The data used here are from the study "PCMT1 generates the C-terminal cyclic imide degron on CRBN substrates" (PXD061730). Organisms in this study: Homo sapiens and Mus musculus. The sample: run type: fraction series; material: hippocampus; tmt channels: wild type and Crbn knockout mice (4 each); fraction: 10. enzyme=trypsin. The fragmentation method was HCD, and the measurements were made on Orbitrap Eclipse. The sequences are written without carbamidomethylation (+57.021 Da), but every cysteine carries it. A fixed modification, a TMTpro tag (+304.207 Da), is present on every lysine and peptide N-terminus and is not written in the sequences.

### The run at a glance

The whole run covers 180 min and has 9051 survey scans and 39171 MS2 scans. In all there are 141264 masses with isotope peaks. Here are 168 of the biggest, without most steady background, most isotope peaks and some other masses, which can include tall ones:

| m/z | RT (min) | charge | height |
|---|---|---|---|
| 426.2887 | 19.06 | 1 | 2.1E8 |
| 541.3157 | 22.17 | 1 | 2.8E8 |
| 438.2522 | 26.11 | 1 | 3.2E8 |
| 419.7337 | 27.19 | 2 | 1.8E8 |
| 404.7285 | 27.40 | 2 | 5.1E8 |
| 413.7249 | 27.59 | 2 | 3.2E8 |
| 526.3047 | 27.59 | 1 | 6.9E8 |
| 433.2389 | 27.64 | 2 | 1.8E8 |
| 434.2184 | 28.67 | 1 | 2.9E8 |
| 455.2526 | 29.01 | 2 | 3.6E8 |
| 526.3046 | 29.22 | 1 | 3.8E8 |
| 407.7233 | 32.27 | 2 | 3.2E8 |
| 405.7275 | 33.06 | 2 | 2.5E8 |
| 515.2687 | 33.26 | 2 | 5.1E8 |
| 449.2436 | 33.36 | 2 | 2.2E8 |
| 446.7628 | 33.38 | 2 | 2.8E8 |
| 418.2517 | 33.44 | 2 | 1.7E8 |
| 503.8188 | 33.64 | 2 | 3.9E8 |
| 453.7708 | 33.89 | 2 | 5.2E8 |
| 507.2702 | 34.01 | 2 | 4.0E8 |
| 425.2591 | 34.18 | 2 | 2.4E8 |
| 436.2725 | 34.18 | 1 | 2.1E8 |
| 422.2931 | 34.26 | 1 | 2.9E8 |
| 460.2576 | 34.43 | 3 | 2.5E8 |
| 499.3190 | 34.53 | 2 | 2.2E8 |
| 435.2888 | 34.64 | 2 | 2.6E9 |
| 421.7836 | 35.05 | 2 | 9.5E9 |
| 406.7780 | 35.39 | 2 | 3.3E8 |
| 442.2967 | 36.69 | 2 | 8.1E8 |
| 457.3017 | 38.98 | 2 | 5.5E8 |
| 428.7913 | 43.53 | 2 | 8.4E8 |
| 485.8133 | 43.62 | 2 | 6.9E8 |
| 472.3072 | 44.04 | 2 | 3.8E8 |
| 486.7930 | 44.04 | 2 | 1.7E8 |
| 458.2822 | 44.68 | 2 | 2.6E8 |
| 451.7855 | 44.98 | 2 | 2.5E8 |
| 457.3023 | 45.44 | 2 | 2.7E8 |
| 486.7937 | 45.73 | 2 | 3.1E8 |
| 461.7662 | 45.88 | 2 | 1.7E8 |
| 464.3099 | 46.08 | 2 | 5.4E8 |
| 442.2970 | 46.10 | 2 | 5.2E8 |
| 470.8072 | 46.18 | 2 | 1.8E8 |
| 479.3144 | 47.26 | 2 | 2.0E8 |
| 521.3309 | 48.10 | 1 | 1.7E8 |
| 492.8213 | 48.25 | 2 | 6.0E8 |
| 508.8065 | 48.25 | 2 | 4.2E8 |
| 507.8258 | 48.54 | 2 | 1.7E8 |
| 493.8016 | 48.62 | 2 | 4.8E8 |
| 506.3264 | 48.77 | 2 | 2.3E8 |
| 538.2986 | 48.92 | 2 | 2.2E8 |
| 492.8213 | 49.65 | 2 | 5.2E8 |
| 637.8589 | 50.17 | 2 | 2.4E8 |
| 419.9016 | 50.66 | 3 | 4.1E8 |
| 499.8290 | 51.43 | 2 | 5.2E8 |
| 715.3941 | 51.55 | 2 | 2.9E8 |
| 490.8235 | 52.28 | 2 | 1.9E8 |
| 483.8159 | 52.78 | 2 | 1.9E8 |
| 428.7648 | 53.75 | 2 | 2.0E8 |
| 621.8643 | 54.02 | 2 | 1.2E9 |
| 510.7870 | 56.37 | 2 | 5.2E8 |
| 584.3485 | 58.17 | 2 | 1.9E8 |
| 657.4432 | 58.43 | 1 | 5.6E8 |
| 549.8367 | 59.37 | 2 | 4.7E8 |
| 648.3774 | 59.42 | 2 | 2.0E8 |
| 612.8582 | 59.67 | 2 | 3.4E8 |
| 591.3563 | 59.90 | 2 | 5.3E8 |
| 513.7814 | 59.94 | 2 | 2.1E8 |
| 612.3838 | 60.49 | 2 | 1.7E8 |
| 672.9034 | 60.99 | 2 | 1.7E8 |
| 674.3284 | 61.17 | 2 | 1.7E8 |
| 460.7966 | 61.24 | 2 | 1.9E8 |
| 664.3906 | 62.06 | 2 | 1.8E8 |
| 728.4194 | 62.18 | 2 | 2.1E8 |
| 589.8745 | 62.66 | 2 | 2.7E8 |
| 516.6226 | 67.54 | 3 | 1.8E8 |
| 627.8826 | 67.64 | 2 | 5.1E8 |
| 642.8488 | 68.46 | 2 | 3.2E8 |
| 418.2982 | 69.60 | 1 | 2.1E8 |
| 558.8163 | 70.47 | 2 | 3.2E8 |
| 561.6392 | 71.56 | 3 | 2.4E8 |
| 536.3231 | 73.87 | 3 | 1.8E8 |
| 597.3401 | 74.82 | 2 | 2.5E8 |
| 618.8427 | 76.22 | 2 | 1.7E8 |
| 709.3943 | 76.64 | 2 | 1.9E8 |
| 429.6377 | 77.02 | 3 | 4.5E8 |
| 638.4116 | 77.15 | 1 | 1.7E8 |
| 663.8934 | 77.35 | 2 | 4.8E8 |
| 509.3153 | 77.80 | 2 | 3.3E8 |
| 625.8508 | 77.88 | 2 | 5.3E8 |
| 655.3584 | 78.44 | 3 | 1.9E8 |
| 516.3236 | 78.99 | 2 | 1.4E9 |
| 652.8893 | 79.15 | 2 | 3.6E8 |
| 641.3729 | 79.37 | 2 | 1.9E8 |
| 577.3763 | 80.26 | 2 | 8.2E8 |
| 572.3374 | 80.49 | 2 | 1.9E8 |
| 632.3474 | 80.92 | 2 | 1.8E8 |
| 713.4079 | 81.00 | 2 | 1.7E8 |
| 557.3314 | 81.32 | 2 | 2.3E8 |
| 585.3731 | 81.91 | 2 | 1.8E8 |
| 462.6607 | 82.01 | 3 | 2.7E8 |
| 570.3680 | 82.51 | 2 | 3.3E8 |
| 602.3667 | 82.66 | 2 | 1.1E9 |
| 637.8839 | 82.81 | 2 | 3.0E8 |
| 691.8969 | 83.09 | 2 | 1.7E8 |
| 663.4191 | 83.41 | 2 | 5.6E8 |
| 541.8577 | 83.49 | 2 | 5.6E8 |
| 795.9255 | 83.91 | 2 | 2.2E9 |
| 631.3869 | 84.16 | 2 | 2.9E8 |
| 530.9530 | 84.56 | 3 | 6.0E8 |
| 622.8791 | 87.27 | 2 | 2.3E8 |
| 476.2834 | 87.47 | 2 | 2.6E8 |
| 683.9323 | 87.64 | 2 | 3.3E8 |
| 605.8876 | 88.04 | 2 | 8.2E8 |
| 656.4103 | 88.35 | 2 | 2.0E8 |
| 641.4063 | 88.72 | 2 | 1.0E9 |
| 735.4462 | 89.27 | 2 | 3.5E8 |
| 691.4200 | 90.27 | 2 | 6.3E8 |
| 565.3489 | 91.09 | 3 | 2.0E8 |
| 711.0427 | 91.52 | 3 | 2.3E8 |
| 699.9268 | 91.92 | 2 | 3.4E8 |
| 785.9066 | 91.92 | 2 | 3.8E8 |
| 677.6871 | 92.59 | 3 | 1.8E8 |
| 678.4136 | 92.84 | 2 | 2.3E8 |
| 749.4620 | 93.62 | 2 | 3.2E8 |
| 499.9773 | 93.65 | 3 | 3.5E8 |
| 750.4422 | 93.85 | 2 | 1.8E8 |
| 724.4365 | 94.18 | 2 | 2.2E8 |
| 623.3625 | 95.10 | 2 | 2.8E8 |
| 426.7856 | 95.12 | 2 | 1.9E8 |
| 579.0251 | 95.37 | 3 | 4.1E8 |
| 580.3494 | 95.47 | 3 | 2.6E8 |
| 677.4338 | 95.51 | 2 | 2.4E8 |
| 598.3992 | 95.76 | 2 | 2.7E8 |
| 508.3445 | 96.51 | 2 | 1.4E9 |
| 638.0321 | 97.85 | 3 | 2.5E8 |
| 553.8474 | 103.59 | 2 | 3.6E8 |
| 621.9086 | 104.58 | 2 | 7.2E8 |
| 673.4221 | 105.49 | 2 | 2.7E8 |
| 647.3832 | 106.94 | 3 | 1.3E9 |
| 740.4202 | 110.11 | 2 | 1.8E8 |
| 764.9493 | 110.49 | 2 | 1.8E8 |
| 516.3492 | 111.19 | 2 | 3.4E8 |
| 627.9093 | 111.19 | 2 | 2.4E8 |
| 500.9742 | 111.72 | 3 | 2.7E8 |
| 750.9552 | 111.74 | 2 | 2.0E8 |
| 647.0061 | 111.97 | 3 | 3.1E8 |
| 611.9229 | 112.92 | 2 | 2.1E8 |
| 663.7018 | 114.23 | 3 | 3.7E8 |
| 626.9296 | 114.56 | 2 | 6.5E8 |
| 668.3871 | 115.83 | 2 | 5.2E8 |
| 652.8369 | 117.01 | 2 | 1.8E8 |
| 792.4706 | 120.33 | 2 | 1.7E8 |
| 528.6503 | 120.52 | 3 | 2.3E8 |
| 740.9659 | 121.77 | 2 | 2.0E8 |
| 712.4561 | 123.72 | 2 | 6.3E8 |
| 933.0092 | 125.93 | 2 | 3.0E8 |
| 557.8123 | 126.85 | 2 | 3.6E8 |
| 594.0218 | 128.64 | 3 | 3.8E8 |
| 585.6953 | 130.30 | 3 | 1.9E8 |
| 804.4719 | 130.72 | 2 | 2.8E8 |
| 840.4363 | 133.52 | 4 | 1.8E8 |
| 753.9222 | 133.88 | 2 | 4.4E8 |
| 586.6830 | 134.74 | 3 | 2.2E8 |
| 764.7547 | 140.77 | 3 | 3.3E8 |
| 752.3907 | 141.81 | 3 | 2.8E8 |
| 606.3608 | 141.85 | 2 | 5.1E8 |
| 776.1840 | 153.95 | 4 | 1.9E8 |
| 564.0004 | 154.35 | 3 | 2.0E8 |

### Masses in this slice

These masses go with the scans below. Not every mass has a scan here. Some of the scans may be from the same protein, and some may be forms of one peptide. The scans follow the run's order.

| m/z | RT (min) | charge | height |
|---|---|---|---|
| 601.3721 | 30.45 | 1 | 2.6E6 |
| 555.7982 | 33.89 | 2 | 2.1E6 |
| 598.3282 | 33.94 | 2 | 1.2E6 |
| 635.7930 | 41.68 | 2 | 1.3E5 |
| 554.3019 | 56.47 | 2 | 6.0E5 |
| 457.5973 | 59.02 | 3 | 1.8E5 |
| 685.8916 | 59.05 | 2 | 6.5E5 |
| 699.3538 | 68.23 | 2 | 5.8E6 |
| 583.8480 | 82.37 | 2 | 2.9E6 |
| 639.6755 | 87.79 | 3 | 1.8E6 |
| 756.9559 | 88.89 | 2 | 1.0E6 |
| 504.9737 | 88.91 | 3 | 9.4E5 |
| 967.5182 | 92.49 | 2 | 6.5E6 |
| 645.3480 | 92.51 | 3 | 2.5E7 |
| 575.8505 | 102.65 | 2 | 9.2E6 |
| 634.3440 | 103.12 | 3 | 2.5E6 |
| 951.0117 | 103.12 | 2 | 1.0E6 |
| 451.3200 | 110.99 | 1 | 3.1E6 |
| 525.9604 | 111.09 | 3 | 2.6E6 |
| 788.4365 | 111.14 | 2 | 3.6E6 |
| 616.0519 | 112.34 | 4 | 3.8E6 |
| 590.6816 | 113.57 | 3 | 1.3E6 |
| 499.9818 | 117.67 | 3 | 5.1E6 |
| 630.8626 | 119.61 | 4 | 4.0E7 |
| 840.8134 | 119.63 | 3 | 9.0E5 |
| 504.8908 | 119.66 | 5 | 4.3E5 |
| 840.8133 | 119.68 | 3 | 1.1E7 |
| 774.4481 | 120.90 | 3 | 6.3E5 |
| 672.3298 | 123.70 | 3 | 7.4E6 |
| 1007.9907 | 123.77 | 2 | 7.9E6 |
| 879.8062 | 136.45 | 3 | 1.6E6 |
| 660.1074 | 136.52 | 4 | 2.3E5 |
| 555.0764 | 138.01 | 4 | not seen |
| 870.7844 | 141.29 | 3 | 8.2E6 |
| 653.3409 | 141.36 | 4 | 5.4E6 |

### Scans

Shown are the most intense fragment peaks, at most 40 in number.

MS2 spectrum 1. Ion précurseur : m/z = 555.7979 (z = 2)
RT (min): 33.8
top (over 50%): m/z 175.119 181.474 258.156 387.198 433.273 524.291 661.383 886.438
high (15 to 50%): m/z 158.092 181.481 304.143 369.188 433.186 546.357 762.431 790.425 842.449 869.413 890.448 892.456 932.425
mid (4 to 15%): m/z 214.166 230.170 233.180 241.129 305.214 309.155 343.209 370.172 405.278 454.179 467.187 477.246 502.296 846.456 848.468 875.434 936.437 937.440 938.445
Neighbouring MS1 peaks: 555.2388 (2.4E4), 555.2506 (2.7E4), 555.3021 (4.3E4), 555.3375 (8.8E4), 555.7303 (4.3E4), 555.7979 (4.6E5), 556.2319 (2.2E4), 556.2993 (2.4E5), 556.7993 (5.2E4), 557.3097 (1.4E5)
Peak labels: no ion series assigned
Proposed peptide: unassigned

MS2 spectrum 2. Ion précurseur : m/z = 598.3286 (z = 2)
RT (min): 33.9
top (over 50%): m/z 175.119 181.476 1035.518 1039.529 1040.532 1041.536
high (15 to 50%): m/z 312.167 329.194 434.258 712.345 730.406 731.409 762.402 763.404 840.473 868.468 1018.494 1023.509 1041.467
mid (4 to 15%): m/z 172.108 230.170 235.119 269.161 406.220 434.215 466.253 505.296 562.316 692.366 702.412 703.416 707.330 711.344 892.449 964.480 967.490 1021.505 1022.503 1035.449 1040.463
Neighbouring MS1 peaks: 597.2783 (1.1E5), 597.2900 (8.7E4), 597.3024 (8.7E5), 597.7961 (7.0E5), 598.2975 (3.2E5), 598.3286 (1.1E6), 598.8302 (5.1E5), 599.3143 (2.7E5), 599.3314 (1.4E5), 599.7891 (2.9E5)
Peak labels:
175.12: y1 +R
329.19: y3 +PG
466.25: y4 +H
762.40: y8
434.26: b1 +E
505.30: b2 +A
562.32: b3 +G
730.41: b5 +PA
312.17: y3-17
702.41: a5
Proposed peptide: EAGPAHPGR (99%)
From: IQ motif and SEC7 domain-containing protein 2 (Iqsec2, Q5DU25)

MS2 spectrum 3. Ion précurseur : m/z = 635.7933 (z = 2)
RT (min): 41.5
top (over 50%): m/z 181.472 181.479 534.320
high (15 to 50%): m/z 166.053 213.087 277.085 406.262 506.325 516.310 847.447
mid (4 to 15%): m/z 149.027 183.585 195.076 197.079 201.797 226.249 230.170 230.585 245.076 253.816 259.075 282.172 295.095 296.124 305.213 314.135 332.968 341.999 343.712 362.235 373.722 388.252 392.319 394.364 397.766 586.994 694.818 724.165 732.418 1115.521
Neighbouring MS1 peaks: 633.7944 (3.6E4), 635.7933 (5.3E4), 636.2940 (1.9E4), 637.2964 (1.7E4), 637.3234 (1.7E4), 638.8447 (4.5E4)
Peak labels:
166.05: y1 +M[+15.9949]
295.10: y2 +E
406.26: b1 +T
534.32: b2 +Q
732.42: b4 +PT
847.45: b5 +D
277.09: y2-18
516.31: b2-18
506.33: a2
245.08: int(DE)
296.12: int(PTD-18)
314.14: int(PTD)
305.21: cleaved tag
Proposed peptide: TQPTDEEM[+15.9949] (99%)
From: Acyl-CoA-binding protein (Dbi, P31786)

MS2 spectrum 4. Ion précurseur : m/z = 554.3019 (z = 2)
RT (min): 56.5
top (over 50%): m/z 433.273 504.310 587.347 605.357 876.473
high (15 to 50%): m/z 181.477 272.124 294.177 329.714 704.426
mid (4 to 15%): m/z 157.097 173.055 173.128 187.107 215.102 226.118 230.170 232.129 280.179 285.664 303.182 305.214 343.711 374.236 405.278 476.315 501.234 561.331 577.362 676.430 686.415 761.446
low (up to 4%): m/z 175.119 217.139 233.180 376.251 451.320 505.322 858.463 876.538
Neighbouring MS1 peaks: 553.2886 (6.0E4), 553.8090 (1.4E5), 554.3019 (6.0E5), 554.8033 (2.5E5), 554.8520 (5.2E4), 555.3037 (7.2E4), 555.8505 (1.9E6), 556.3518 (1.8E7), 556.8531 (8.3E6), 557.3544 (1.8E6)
Peak labels:
232.13: y2 +VN
433.27: b1 +Q
504.31: b2 +A
605.36: b3 +T
704.43: b4 +V
761.45: b5 +G
876.47: b6 +D
215.10: y2-17
587.35: b3-18
686.42: b4-18
858.46: b6-18
405.28: a1
476.32: a2
577.36: a3
676.43: a4
157.10: int(VG)
173.06: int(GD)
272.12: int(VGD)
305.21: cleaved tag
Proposed peptide: QATVGDVN (99%)
From: Acyl-CoA-binding protein (Dbi, P31786)

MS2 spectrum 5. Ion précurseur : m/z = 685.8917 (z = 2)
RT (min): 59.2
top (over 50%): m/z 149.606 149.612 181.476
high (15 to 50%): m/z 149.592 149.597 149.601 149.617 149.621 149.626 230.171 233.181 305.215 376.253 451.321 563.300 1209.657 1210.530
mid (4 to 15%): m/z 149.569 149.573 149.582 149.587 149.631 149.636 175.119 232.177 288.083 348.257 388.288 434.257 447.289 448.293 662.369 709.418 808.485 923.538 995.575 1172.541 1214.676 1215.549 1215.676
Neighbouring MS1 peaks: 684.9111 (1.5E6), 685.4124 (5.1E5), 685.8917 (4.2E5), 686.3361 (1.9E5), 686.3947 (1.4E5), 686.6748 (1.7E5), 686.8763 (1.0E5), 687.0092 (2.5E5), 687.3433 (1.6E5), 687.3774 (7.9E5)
Peak labels:
451.32: y1 +K
709.42: y4 +GNS
808.49: y5 +V
434.26: b1 +E
563.30: b2 +E
662.37: b3 +V
305.22: cleaved tag
Proposed peptide: EEVGNSK (90%)
From: Leucine-rich repeat flightless-interacting protein 1 (Lrrfip1, Q3UZ39)

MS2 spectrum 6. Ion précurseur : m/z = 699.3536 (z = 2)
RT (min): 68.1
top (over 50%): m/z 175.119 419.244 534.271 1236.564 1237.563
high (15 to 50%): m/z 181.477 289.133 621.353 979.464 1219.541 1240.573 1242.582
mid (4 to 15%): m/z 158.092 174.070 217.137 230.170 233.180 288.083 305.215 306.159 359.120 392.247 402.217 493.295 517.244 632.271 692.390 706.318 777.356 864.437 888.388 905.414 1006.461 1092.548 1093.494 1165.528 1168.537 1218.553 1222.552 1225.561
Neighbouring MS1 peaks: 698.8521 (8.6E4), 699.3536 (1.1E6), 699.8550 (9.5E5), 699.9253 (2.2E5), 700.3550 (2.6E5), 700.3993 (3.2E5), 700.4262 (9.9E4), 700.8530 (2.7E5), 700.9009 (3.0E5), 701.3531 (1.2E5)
Peak labels:
175.12: y1 +R
306.16: y2 +M
419.24: y3 +L
534.27: y4 +D
706.32: y6 +GD
777.36: y7 +A
905.41: y8 +Q
1006.46: y9 +T
392.25: b1 +S
493.30: b2 +T
621.35: b3 +Q
692.39: b4 +A
864.44: b6 +GD
979.46: b7 +D
1092.55: b8 +L
158.09: y1-17
289.13: y2-17
402.22: y3-17
517.24: y4-17
632.27: y5-17
888.39: y8-17
288.08: int(GDD)
359.12: int(AGDD)
305.22: cleaved tag
Proposed peptide: STQAGDDLMR (99%)
From: Growth arrest-specific protein 7 (Gas7, Q60780)

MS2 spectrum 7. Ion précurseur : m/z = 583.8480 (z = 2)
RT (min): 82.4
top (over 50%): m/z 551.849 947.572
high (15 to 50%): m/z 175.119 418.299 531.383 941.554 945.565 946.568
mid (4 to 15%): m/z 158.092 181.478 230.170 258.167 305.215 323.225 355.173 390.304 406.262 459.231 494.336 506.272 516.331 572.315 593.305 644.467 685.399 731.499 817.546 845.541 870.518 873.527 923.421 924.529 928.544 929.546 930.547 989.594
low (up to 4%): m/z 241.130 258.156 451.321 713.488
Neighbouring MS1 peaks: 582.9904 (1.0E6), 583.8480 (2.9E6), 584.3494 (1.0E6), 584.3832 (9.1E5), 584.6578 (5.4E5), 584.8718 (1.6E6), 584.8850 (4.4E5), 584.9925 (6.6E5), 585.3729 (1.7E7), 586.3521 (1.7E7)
Peak labels:
175.12: y1 +R
418.30: b1 +I
531.38: b2 +I
644.47: b3 +L
731.50: b4 +S
845.54: b5 +N
158.09: y1-17
258.16: y2-64
459.23: y4-64
572.32: y5-64
685.40: y6-64
713.49: b4-18
390.30: a1
817.55: a5
551.85: prec-64(2+)
305.22: cleaved tag
Proposed peptide: IILSNM[+15.9949]R (99%)
From: IQ motif and SEC7 domain-containing protein 2 (Iqsec2, Q5DU25)

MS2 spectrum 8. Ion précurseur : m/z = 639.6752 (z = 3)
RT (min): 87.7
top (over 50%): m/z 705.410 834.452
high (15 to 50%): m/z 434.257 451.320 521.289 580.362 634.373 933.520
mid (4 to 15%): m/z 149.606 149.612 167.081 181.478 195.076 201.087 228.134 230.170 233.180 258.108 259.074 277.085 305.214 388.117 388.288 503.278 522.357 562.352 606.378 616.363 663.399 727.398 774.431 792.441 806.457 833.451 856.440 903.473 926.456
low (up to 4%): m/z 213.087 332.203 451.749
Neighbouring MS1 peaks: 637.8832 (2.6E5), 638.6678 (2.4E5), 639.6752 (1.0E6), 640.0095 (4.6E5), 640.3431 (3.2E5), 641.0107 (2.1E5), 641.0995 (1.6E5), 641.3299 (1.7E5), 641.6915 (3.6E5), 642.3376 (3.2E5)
Peak labels:
451.32: y1 +K
580.36: y2 +E
727.40: y3 +M[+15.9949]
856.44: y4 +E
434.26: b1 +E
521.29: b2 +S
634.37: b3 +I
705.41: b4 +A
834.45: b5 +E
933.52: b6 +V
562.35: y2-18
663.40: y3-64
792.44: y4-64
503.28: b2-18
616.36: b3-18
606.38: a3
806.46: a5
201.09: int(AE)
228.13: int(VQ)
258.11: int(QE)
259.07: int(EM[+15.9949]-18)
277.09: int(EM[+15.9949])
305.21: cleaved tag
Proposed peptide: ESIAEVQEM[+15.9949]EK (99%)
From: IQ motif and SEC7 domain-containing protein 2 (Iqsec2, Q5DU25) (or a close relative)

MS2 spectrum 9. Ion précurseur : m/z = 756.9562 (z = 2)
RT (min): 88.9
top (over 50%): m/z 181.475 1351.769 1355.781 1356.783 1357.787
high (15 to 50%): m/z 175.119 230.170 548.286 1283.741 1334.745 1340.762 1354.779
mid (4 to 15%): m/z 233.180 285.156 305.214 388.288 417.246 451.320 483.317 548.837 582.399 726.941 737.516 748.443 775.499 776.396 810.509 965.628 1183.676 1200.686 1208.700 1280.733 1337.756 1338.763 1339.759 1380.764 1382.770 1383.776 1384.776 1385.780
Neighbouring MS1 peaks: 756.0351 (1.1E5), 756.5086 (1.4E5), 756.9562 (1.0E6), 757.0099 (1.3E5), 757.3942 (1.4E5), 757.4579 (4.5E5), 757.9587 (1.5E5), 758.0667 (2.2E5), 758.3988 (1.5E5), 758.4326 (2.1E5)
Peak labels:
175.12: y1 +R
417.25: y3 +LE
548.29: y4 +M
776.40: y6 +VE
737.52: b1 +K
965.63: b3 +VE
548.84: b4(2+) +M
748.44: prec-17(2+)
305.21: cleaved tag
Proposed peptide: KVEMLER (98%)
From: IQ motif and SEC7 domain-containing protein 2 (Iqsec2, Q5DU25)

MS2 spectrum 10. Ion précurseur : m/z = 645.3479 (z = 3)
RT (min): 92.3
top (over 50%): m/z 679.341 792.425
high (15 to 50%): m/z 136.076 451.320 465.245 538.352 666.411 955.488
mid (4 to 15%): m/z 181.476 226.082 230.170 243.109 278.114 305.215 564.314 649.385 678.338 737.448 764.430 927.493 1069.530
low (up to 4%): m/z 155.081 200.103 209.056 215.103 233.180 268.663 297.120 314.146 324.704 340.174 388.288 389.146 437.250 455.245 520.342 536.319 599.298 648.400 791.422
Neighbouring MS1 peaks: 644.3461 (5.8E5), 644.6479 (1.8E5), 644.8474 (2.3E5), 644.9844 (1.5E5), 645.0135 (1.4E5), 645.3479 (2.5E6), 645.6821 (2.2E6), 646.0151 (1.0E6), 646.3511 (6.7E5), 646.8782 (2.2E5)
Peak labels:
451.32: y1 +K
538.35: y2 +S
666.41: y3 +Q
737.45: y4 +A
465.25: b1 +C
564.31: b2 +V
679.34: b3 +D
792.43: b4 +L
955.49: b5 +Y
1069.53: b6 +N
520.34: y2-18
648.40: y3-18
649.39: y3-17
324.70: y3-18(2+)
437.25: a1
536.32: a2
764.43: a4
927.49: a5
200.10: int(QA)
215.10: int(VD)
243.11: int(NQ)
278.11: int(YN)
314.15: int(NQA)
136.08: imm Y
305.22: cleaved tag
Proposed peptide: CVDLYNQAQSK (99%)
From: Growth arrest-specific protein 7 (Gas7, Q60780)

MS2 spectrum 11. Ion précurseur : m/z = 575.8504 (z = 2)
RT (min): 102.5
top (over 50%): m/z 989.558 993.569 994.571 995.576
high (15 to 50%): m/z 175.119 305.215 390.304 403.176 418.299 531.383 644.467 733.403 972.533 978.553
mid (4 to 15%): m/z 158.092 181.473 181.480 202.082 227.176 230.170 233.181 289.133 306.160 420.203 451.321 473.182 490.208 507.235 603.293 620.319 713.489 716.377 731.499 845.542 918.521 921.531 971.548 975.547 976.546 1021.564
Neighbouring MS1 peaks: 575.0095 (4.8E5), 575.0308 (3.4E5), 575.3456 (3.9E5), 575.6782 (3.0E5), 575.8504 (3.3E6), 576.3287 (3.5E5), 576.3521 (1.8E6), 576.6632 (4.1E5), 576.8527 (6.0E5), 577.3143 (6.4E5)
Compared with scan 7, this peptide measures about 16.00 Da lighter. The peaks in common include that scan's b1, b2, b3, b4, b5 and y1.
Peak labels:
175.12: y1 +R
306.16: y2 +M
420.20: y3 +N
507.24: y4 +S
620.32: y5 +L
733.40: y6 +I
418.30: b1 +I
531.38: b2 +I
644.47: b3 +L
731.50: b4 +S
845.54: b5 +N
158.09: y1-17
289.13: y2-17
403.18: y3-17
490.21: y4-17
603.29: y5-17
716.38: y6-17
713.49: b4-18
390.30: a1
305.22: cleaved tag
Proposed peptide: IILSNMR (99%)
From: IQ motif and SEC7 domain-containing protein 2 (Iqsec2, Q5DU25)

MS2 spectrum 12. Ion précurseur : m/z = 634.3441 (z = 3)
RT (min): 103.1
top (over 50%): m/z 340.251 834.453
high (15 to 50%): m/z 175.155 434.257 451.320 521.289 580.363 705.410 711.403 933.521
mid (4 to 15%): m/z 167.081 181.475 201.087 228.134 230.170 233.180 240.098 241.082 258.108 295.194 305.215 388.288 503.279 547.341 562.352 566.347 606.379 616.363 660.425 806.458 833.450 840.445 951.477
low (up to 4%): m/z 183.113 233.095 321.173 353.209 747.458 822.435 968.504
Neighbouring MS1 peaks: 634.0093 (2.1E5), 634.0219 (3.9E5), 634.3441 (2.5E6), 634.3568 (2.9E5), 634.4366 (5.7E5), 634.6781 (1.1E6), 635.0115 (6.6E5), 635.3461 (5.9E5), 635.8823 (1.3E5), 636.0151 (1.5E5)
Against scan 8, this peptide measures about 15.99 Da lighter. Shared peaks include scan 8's b1, b2, b4, b5, b6, y1 and y2. Shifted by that mass: that scan's y3 to 711.40, y4 to 840.45.
Peak labels:
451.32: y1 +K
580.36: y2 +E
711.40: y3 +M
840.45: y4 +E
968.50: y5 +Q
434.26: b1 +E
521.29: b2 +S
705.41: b4 +IA
834.45: b5 +E
933.52: b6 +V
562.35: y2-18
822.44: y4-18
951.48: y5-17
503.28: b2-18
616.36: b3-18
606.38: a3
806.46: a5
201.09: int(AE)
228.13: int(VQ)
240.10: int(QE-18)
258.11: int(QE)
305.22: cleaved tag
Proposed peptide: ESIAEVQEMEK (99%)
From: IQ motif and SEC7 domain-containing protein 2 (Iqsec2, Q5DU25) (or a close relative)

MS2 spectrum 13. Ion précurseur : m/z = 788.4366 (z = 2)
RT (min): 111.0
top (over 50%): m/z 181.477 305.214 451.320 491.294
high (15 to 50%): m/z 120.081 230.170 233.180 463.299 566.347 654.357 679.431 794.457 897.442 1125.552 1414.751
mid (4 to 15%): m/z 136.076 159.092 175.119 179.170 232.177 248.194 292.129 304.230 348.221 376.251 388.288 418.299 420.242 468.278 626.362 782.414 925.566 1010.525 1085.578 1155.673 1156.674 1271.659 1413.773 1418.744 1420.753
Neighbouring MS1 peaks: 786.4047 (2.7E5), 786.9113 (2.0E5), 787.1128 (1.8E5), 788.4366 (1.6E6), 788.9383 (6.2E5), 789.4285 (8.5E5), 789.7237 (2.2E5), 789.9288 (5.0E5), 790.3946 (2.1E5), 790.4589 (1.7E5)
Peak labels:
451.32: y1 +K
566.35: y2 +D
679.43: y3 +L
794.46: y4 +D
1085.58: y6 +YQ
491.29: b1 +W
654.36: b2 +Y
782.41: b3 +Q
897.44: b4 +D
1010.53: b5 +L
1125.55: b6 +D
463.30: a1
626.36: a2
292.13: int(YQ)
136.08: imm Y
159.09: imm W
305.21: cleaved tag
Proposed peptide: WYQDLDK (99%)
From: Prenylcysteine oxidase 1-like (Pcyox1l, Q8C7K6)

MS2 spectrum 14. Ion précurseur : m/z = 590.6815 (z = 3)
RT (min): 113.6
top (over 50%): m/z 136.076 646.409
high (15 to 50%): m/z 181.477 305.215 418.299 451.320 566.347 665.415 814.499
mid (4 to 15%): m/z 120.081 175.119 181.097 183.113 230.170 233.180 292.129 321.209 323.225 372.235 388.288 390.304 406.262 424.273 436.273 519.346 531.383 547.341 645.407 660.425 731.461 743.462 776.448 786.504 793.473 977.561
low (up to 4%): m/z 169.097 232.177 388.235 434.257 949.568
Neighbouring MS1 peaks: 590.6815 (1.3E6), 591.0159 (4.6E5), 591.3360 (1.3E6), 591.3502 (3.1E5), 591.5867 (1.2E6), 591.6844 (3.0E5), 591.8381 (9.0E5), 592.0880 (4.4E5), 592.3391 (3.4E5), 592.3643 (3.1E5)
Peak labels:
451.32: y1 +K
566.35: y2 +D
665.42: y3 +V
793.47: y4 +Q
418.30: b1 +I
531.38: b2 +L
646.41: b3 +D
743.46: b4 +P
814.50: b5 +A
977.56: b6 +Y
776.45: y4-17
388.24: y4-18(2+)
390.30: a1
786.50: a5
949.57: a6
169.10: int(PA)
292.13: int(YQ)
136.08: imm Y
305.22: cleaved tag
Proposed peptide: ILDPAYQVDK (99%)
From: Myosin-binding protein C, slow-type (Mybpc1, A0A571BEN1)

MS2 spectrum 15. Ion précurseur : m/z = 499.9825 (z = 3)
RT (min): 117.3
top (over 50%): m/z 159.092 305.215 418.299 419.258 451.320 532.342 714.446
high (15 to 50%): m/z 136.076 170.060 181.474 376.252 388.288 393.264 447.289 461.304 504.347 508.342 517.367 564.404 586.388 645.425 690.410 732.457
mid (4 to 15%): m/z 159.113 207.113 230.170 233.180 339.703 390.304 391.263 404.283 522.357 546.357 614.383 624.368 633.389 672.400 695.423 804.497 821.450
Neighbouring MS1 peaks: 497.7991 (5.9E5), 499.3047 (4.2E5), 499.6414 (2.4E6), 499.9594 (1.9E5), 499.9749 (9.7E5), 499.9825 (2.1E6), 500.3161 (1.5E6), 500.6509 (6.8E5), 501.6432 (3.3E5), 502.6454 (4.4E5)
Peak labels:
451.32: y1 +K
564.40: y2 +L
418.30: b1 +L
517.37: b2 +V
821.45: b5 +CSG
390.30: a1
305.22: cleaved tag
Proposed peptide: LVCSGLLK (99%)
From: Prenylcysteine oxidase 1-like (Pcyox1l, Q8C7K6)

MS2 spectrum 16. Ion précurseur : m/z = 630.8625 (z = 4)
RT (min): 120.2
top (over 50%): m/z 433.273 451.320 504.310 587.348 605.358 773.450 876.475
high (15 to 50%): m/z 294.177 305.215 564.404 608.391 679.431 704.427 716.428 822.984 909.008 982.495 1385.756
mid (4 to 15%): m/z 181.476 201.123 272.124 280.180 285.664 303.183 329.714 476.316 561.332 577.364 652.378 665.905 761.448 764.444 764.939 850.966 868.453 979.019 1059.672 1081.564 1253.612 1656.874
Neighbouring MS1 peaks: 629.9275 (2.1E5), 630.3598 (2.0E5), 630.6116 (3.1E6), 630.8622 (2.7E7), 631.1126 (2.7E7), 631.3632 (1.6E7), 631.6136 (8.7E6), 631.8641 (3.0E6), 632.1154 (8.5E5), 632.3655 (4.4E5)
Relative to scan 4, the neutral mass is about 1412.83 Da heavier. The peaks in common include scan 4's b1, b2, b3, b4, b5 and b6.
Peak labels:
451.32: y1 +K
564.40: y2 +L
679.43: y3 +D
1059.67: y7
608.39: y8(2+) +R
665.91: y9(2+) +D
716.43: y10(2+) +T
773.45: y11(2+) +N
822.98: y12(2+) +V
909.01: y14(2+) +GD
433.27: b1 +Q
504.31: b2 +A
605.36: b3 +T
704.43: b4 +V
761.45: b5 +G
876.48: b6 +D
979.02: b16(2+)
764.44: y11-18(2+)
764.94: y11-17(2+)
587.35: b3-18
476.32: a2
577.36: a3
201.12: int(TV)
272.12: int(VGD)
305.22: cleaved tag
Proposed peptide: QATVGDVNTDRPGLLDLK (99%)
From: Acyl-CoA-binding protein (Dbi, P31786)

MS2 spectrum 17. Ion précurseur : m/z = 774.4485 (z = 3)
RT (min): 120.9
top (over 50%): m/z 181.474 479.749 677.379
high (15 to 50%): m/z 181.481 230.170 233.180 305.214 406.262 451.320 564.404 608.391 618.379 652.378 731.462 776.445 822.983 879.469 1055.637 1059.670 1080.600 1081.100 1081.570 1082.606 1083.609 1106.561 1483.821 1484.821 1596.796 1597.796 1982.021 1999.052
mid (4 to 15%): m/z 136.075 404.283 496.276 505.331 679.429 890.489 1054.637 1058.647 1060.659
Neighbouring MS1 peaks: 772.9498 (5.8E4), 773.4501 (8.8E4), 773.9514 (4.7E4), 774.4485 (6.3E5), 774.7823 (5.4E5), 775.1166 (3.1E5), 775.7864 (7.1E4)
Relative to scan 16, the neutral mass is about 199.10 Da lighter. Shared peaks include scan 16's y1, y2, y3, y7, y8(2+) and y12(2+). Moved by the same mass, divided by the ion's charge: scan 16's b3 to 406.26 (b1 here), b4 to 505.33 (b2 here), b6 to 677.38 (b4 here), b16(2+) to 879.47 (b14(2+) here).
Peak labels:
451.32: y1 +K
564.40: y2 +L
679.43: y3 +D
1059.67: y7
608.39: y8(2+) +R
822.98: y12(2+)
406.26: b1 +T
505.33: b2 +V
677.38: b4 +GD
776.45: b5 +V
890.49: b6 +N
1106.56: b8 +TD
879.47: b14(2+)
496.28: int(PGLLD)
305.21: cleaved tag
Proposed peptide: TVGDVNTDRPGLLDLK (99%)
From: Acyl-CoA-binding protein (Dbi, P31786)

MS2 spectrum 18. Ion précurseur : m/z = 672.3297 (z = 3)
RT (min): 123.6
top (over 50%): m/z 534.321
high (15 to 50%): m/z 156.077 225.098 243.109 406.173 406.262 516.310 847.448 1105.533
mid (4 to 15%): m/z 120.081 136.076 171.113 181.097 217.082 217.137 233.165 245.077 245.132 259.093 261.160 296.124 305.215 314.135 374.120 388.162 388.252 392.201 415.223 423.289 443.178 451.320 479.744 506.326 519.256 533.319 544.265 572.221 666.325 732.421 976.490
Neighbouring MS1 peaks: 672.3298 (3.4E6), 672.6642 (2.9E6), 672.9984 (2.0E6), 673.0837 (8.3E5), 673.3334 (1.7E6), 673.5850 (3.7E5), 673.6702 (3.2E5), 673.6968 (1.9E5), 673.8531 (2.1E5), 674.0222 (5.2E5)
Relative to scan 3, this peptide measures about 744.40 Da heavier. Shared peaks include scan 3's b1, b2, b4 and b5.
Peak labels:
156.08: y1 +H
243.11: y2 +S
406.17: y3 +Y
519.26: y4 +I
666.33: y5 +F
406.26: b1 +T
534.32: b2 +Q
732.42: b4 +PT
847.45: b5 +D
976.49: b6 +E
1105.53: b7 +E
225.10: y2-18
388.16: y3-18
516.31: b2-18
506.33: a2
217.08: int(TD)
217.14: int(ML-28)
233.17: int(LF-28)
245.08: int(DE)
245.13: int(ML)
259.09: int(EE)
261.16: int(LF)
296.12: int(PTD-18)
314.14: int(PTD)
374.12: int(DEE)
392.20: int(MLF)
443.18: int(PTDE)
572.22: int(PTDEE)
120.08: imm F
136.08: imm Y
305.22: cleaved tag
Proposed peptide: TQPTDEEMLFIYSH (99%)
From: Acyl-CoA-binding protein (Dbi, P31786)

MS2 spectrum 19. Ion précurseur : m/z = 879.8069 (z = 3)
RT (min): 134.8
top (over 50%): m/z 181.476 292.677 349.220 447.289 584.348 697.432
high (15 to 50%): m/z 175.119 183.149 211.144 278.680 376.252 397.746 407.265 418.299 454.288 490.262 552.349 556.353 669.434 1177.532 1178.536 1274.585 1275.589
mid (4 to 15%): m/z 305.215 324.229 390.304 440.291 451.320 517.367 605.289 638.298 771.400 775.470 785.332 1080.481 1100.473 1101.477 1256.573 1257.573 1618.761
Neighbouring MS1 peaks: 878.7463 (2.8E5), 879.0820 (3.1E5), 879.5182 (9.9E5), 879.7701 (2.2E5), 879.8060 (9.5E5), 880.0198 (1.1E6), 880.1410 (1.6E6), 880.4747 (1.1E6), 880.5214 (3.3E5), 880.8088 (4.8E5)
Peak labels:
175.12: y1 +R
490.26: y4 +LSD
605.29: y5 +D
1080.48: y10
1177.53: y11 +P
1274.59: y12 +P
376.25: b1 +A
447.29: b2 +A
584.35: b3 +H
292.68: b3(2+)
697.43: b4 +L
349.22: b4(2+)
397.75: b5(2+) +P
454.29: b6(2+) +L
1256.57: y12-18
552.35: b8-18(2+)
556.35: a3
669.43: a4
183.15: int(LP-28)
211.14: int(LP)
324.23: int(LPL)
305.22: cleaved tag
1178.54: y11 13C
1257.57: y12-18 13C
1275.59: y12 13C
Proposed peptide: AAHLPLLTIEPPSDSSVDLSDR (99%)
From: IQ motif and SEC7 domain-containing protein 2 (Iqsec2, Q5DU25)

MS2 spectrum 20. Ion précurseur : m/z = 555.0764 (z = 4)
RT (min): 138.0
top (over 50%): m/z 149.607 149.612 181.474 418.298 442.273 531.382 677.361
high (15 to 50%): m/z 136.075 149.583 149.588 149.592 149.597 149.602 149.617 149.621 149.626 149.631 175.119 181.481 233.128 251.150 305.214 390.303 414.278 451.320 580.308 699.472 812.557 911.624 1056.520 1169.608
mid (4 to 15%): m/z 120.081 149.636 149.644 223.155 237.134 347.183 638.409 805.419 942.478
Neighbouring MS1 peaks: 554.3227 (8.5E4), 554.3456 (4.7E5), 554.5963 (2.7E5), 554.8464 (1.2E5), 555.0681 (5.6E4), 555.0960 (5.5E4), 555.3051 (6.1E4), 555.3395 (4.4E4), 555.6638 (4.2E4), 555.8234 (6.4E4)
Peak labels:
175.12: y1 +R
580.31: y4 +YLE
677.36: y5 +P
805.42: y6 +Q
942.48: y7 +H
1056.52: y8 +N
1169.61: y9 +I
418.30: b1 +L
531.38: b2 +L
699.47: b4 +PA
812.56: b5 +I
911.62: b6 +V
638.41: b9(2+) +HIN
390.30: a1
223.16: int(HI-28)
237.13: int(VH)
251.15: int(HI)
136.08: imm Y
305.21: cleaved tag
Proposed peptide: LLPAIVHINHQPYLER (99%)
From: Probable ATP-dependent RNA helicase DDX17 (Ddx17, Q501J6)

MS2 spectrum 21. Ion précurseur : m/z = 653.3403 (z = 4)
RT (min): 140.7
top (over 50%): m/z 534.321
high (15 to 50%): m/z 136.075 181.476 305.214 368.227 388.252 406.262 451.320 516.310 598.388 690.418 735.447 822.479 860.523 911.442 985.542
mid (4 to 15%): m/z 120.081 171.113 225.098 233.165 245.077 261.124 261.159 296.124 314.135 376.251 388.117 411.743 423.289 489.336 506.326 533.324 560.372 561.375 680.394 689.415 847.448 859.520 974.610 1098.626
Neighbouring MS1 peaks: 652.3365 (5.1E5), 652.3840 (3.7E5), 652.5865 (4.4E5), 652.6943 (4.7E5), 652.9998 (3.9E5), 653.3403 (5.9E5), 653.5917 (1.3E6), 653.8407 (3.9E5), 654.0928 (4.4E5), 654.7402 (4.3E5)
Against scan 3, this peptide measures about 1339.76 Da heavier. Shared peaks include scan 3's b1, b2 and b5.
Peak labels:
451.32: y1 +K
598.39: y2 +F
735.45: y3 +H
368.23: y3(2+)
822.48: y4 +S
411.74: y4(2+)
985.54: y5 +Y
1098.63: y6 +I
406.26: b1 +T
534.32: b2 +Q
847.45: b5 +PTD
516.31: b2-18
506.33: a2
225.10: int(SH)
233.17: int(LF-28)
245.08: int(DE)
261.16: int(LF)
296.12: int(PTD-18)
314.14: int(PTD)
120.08: imm F
136.08: imm Y
305.21: cleaved tag
Proposed peptide: TQPTDEEM[+15.9949]LFIYSHFK (99%)
From: Acyl-CoA-binding protein (Dbi, P31786)

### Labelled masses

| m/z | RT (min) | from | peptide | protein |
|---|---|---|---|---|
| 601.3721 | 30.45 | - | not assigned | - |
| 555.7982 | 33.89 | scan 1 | not assigned | - |
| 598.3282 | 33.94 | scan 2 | EAGPAHPGR | Iqsec2 |
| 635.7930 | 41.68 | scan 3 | TQPTDEEM[+15.9949] | Dbi |
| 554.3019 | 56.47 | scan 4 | QATVGDVN | Dbi |
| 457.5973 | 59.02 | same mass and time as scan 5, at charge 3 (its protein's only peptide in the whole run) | EEVGNSK | Lrrfip1 (rests on one peptide) |
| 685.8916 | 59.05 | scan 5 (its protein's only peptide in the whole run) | EEVGNSK | Lrrfip1 (rests on one peptide) |
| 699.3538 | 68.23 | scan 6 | STQAGDDLMR | Gas7 |
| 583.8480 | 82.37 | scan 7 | IILSNM[+15.9949]R | Iqsec2 |
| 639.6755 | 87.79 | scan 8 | ESIAEVQEM[+15.9949]EK | Iqsec2 (or a close relative) |
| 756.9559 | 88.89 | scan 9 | KVEMLER | Iqsec2 |
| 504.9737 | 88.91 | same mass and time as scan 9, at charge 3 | KVEMLER | Iqsec2 |
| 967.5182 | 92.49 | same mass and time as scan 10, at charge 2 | CVDLYNQAQSK | Gas7 |
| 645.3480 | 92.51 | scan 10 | CVDLYNQAQSK | Gas7 |
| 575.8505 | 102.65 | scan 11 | IILSNMR | Iqsec2 |
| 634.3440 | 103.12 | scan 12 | ESIAEVQEMEK | Iqsec2 (or a close relative) |
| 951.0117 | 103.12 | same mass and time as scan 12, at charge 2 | ESIAEVQEMEK | Iqsec2 (or a close relative) |
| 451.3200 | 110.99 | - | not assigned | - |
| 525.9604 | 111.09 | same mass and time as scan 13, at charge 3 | WYQDLDK | Pcyox1l |
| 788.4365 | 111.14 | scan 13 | WYQDLDK | Pcyox1l |
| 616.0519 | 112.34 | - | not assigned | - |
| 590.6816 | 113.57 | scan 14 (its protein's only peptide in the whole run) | ILDPAYQVDK | Mybpc1 (rests on one peptide) |
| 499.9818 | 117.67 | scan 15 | LVCSGLLK | Pcyox1l |
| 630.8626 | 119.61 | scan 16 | QATVGDVNTDRPGLLDLK | Dbi |
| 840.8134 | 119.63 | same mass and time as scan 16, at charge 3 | QATVGDVNTDRPGLLDLK | Dbi |
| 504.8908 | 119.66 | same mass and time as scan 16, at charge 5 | QATVGDVNTDRPGLLDLK | Dbi |
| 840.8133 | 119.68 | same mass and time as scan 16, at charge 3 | QATVGDVNTDRPGLLDLK | Dbi |
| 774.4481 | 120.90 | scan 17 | TVGDVNTDRPGLLDLK | Dbi |
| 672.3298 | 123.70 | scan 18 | TQPTDEEMLFIYSH | Dbi |
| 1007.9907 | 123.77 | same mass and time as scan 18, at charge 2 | TQPTDEEMLFIYSH | Dbi |
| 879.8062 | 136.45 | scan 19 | AAHLPLLTIEPPSDSSVDLSDR | Iqsec2 |
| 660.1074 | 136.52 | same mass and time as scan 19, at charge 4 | AAHLPLLTIEPPSDSSVDLSDR | Iqsec2 |
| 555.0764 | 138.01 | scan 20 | LLPAIVHINHQPYLER | Ddx17 |
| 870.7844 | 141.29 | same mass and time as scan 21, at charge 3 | TQPTDEEM[+15.9949]LFIYSHFK | Dbi |
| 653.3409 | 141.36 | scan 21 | TQPTDEEM[+15.9949]LFIYSHFK | Dbi |

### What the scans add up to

- Scans 2, 7, 8, 9, 11, 12 and 19: 5 peptides of IQ motif and SEC7 domain-containing protein 2 (Iqsec2, Q5DU25). These scans cover residues 174-182, 323-329, 373-379, 578-599 and 1068-1078 of its 1478 residues. 1 of the peptides could also come from a close relative.
- Scans 3, 4, 16, 17, 18 and 21: 6 peptides of Acyl-CoA-binding protein (Dbi, P31786). These scans cover residues 18-51 of its 87 residues.
- Scans 6 and 10: 2 peptides of Growth arrest-specific protein 7 (Gas7, Q60780). These scans cover residues 321-341 of its 421 residues.
- Scans 13 and 15: 2 peptides of Prenylcysteine oxidase 1-like (Pcyox1l, Q8C7K6). These scans cover residues 248-255 and 475-481 of its 495 residues.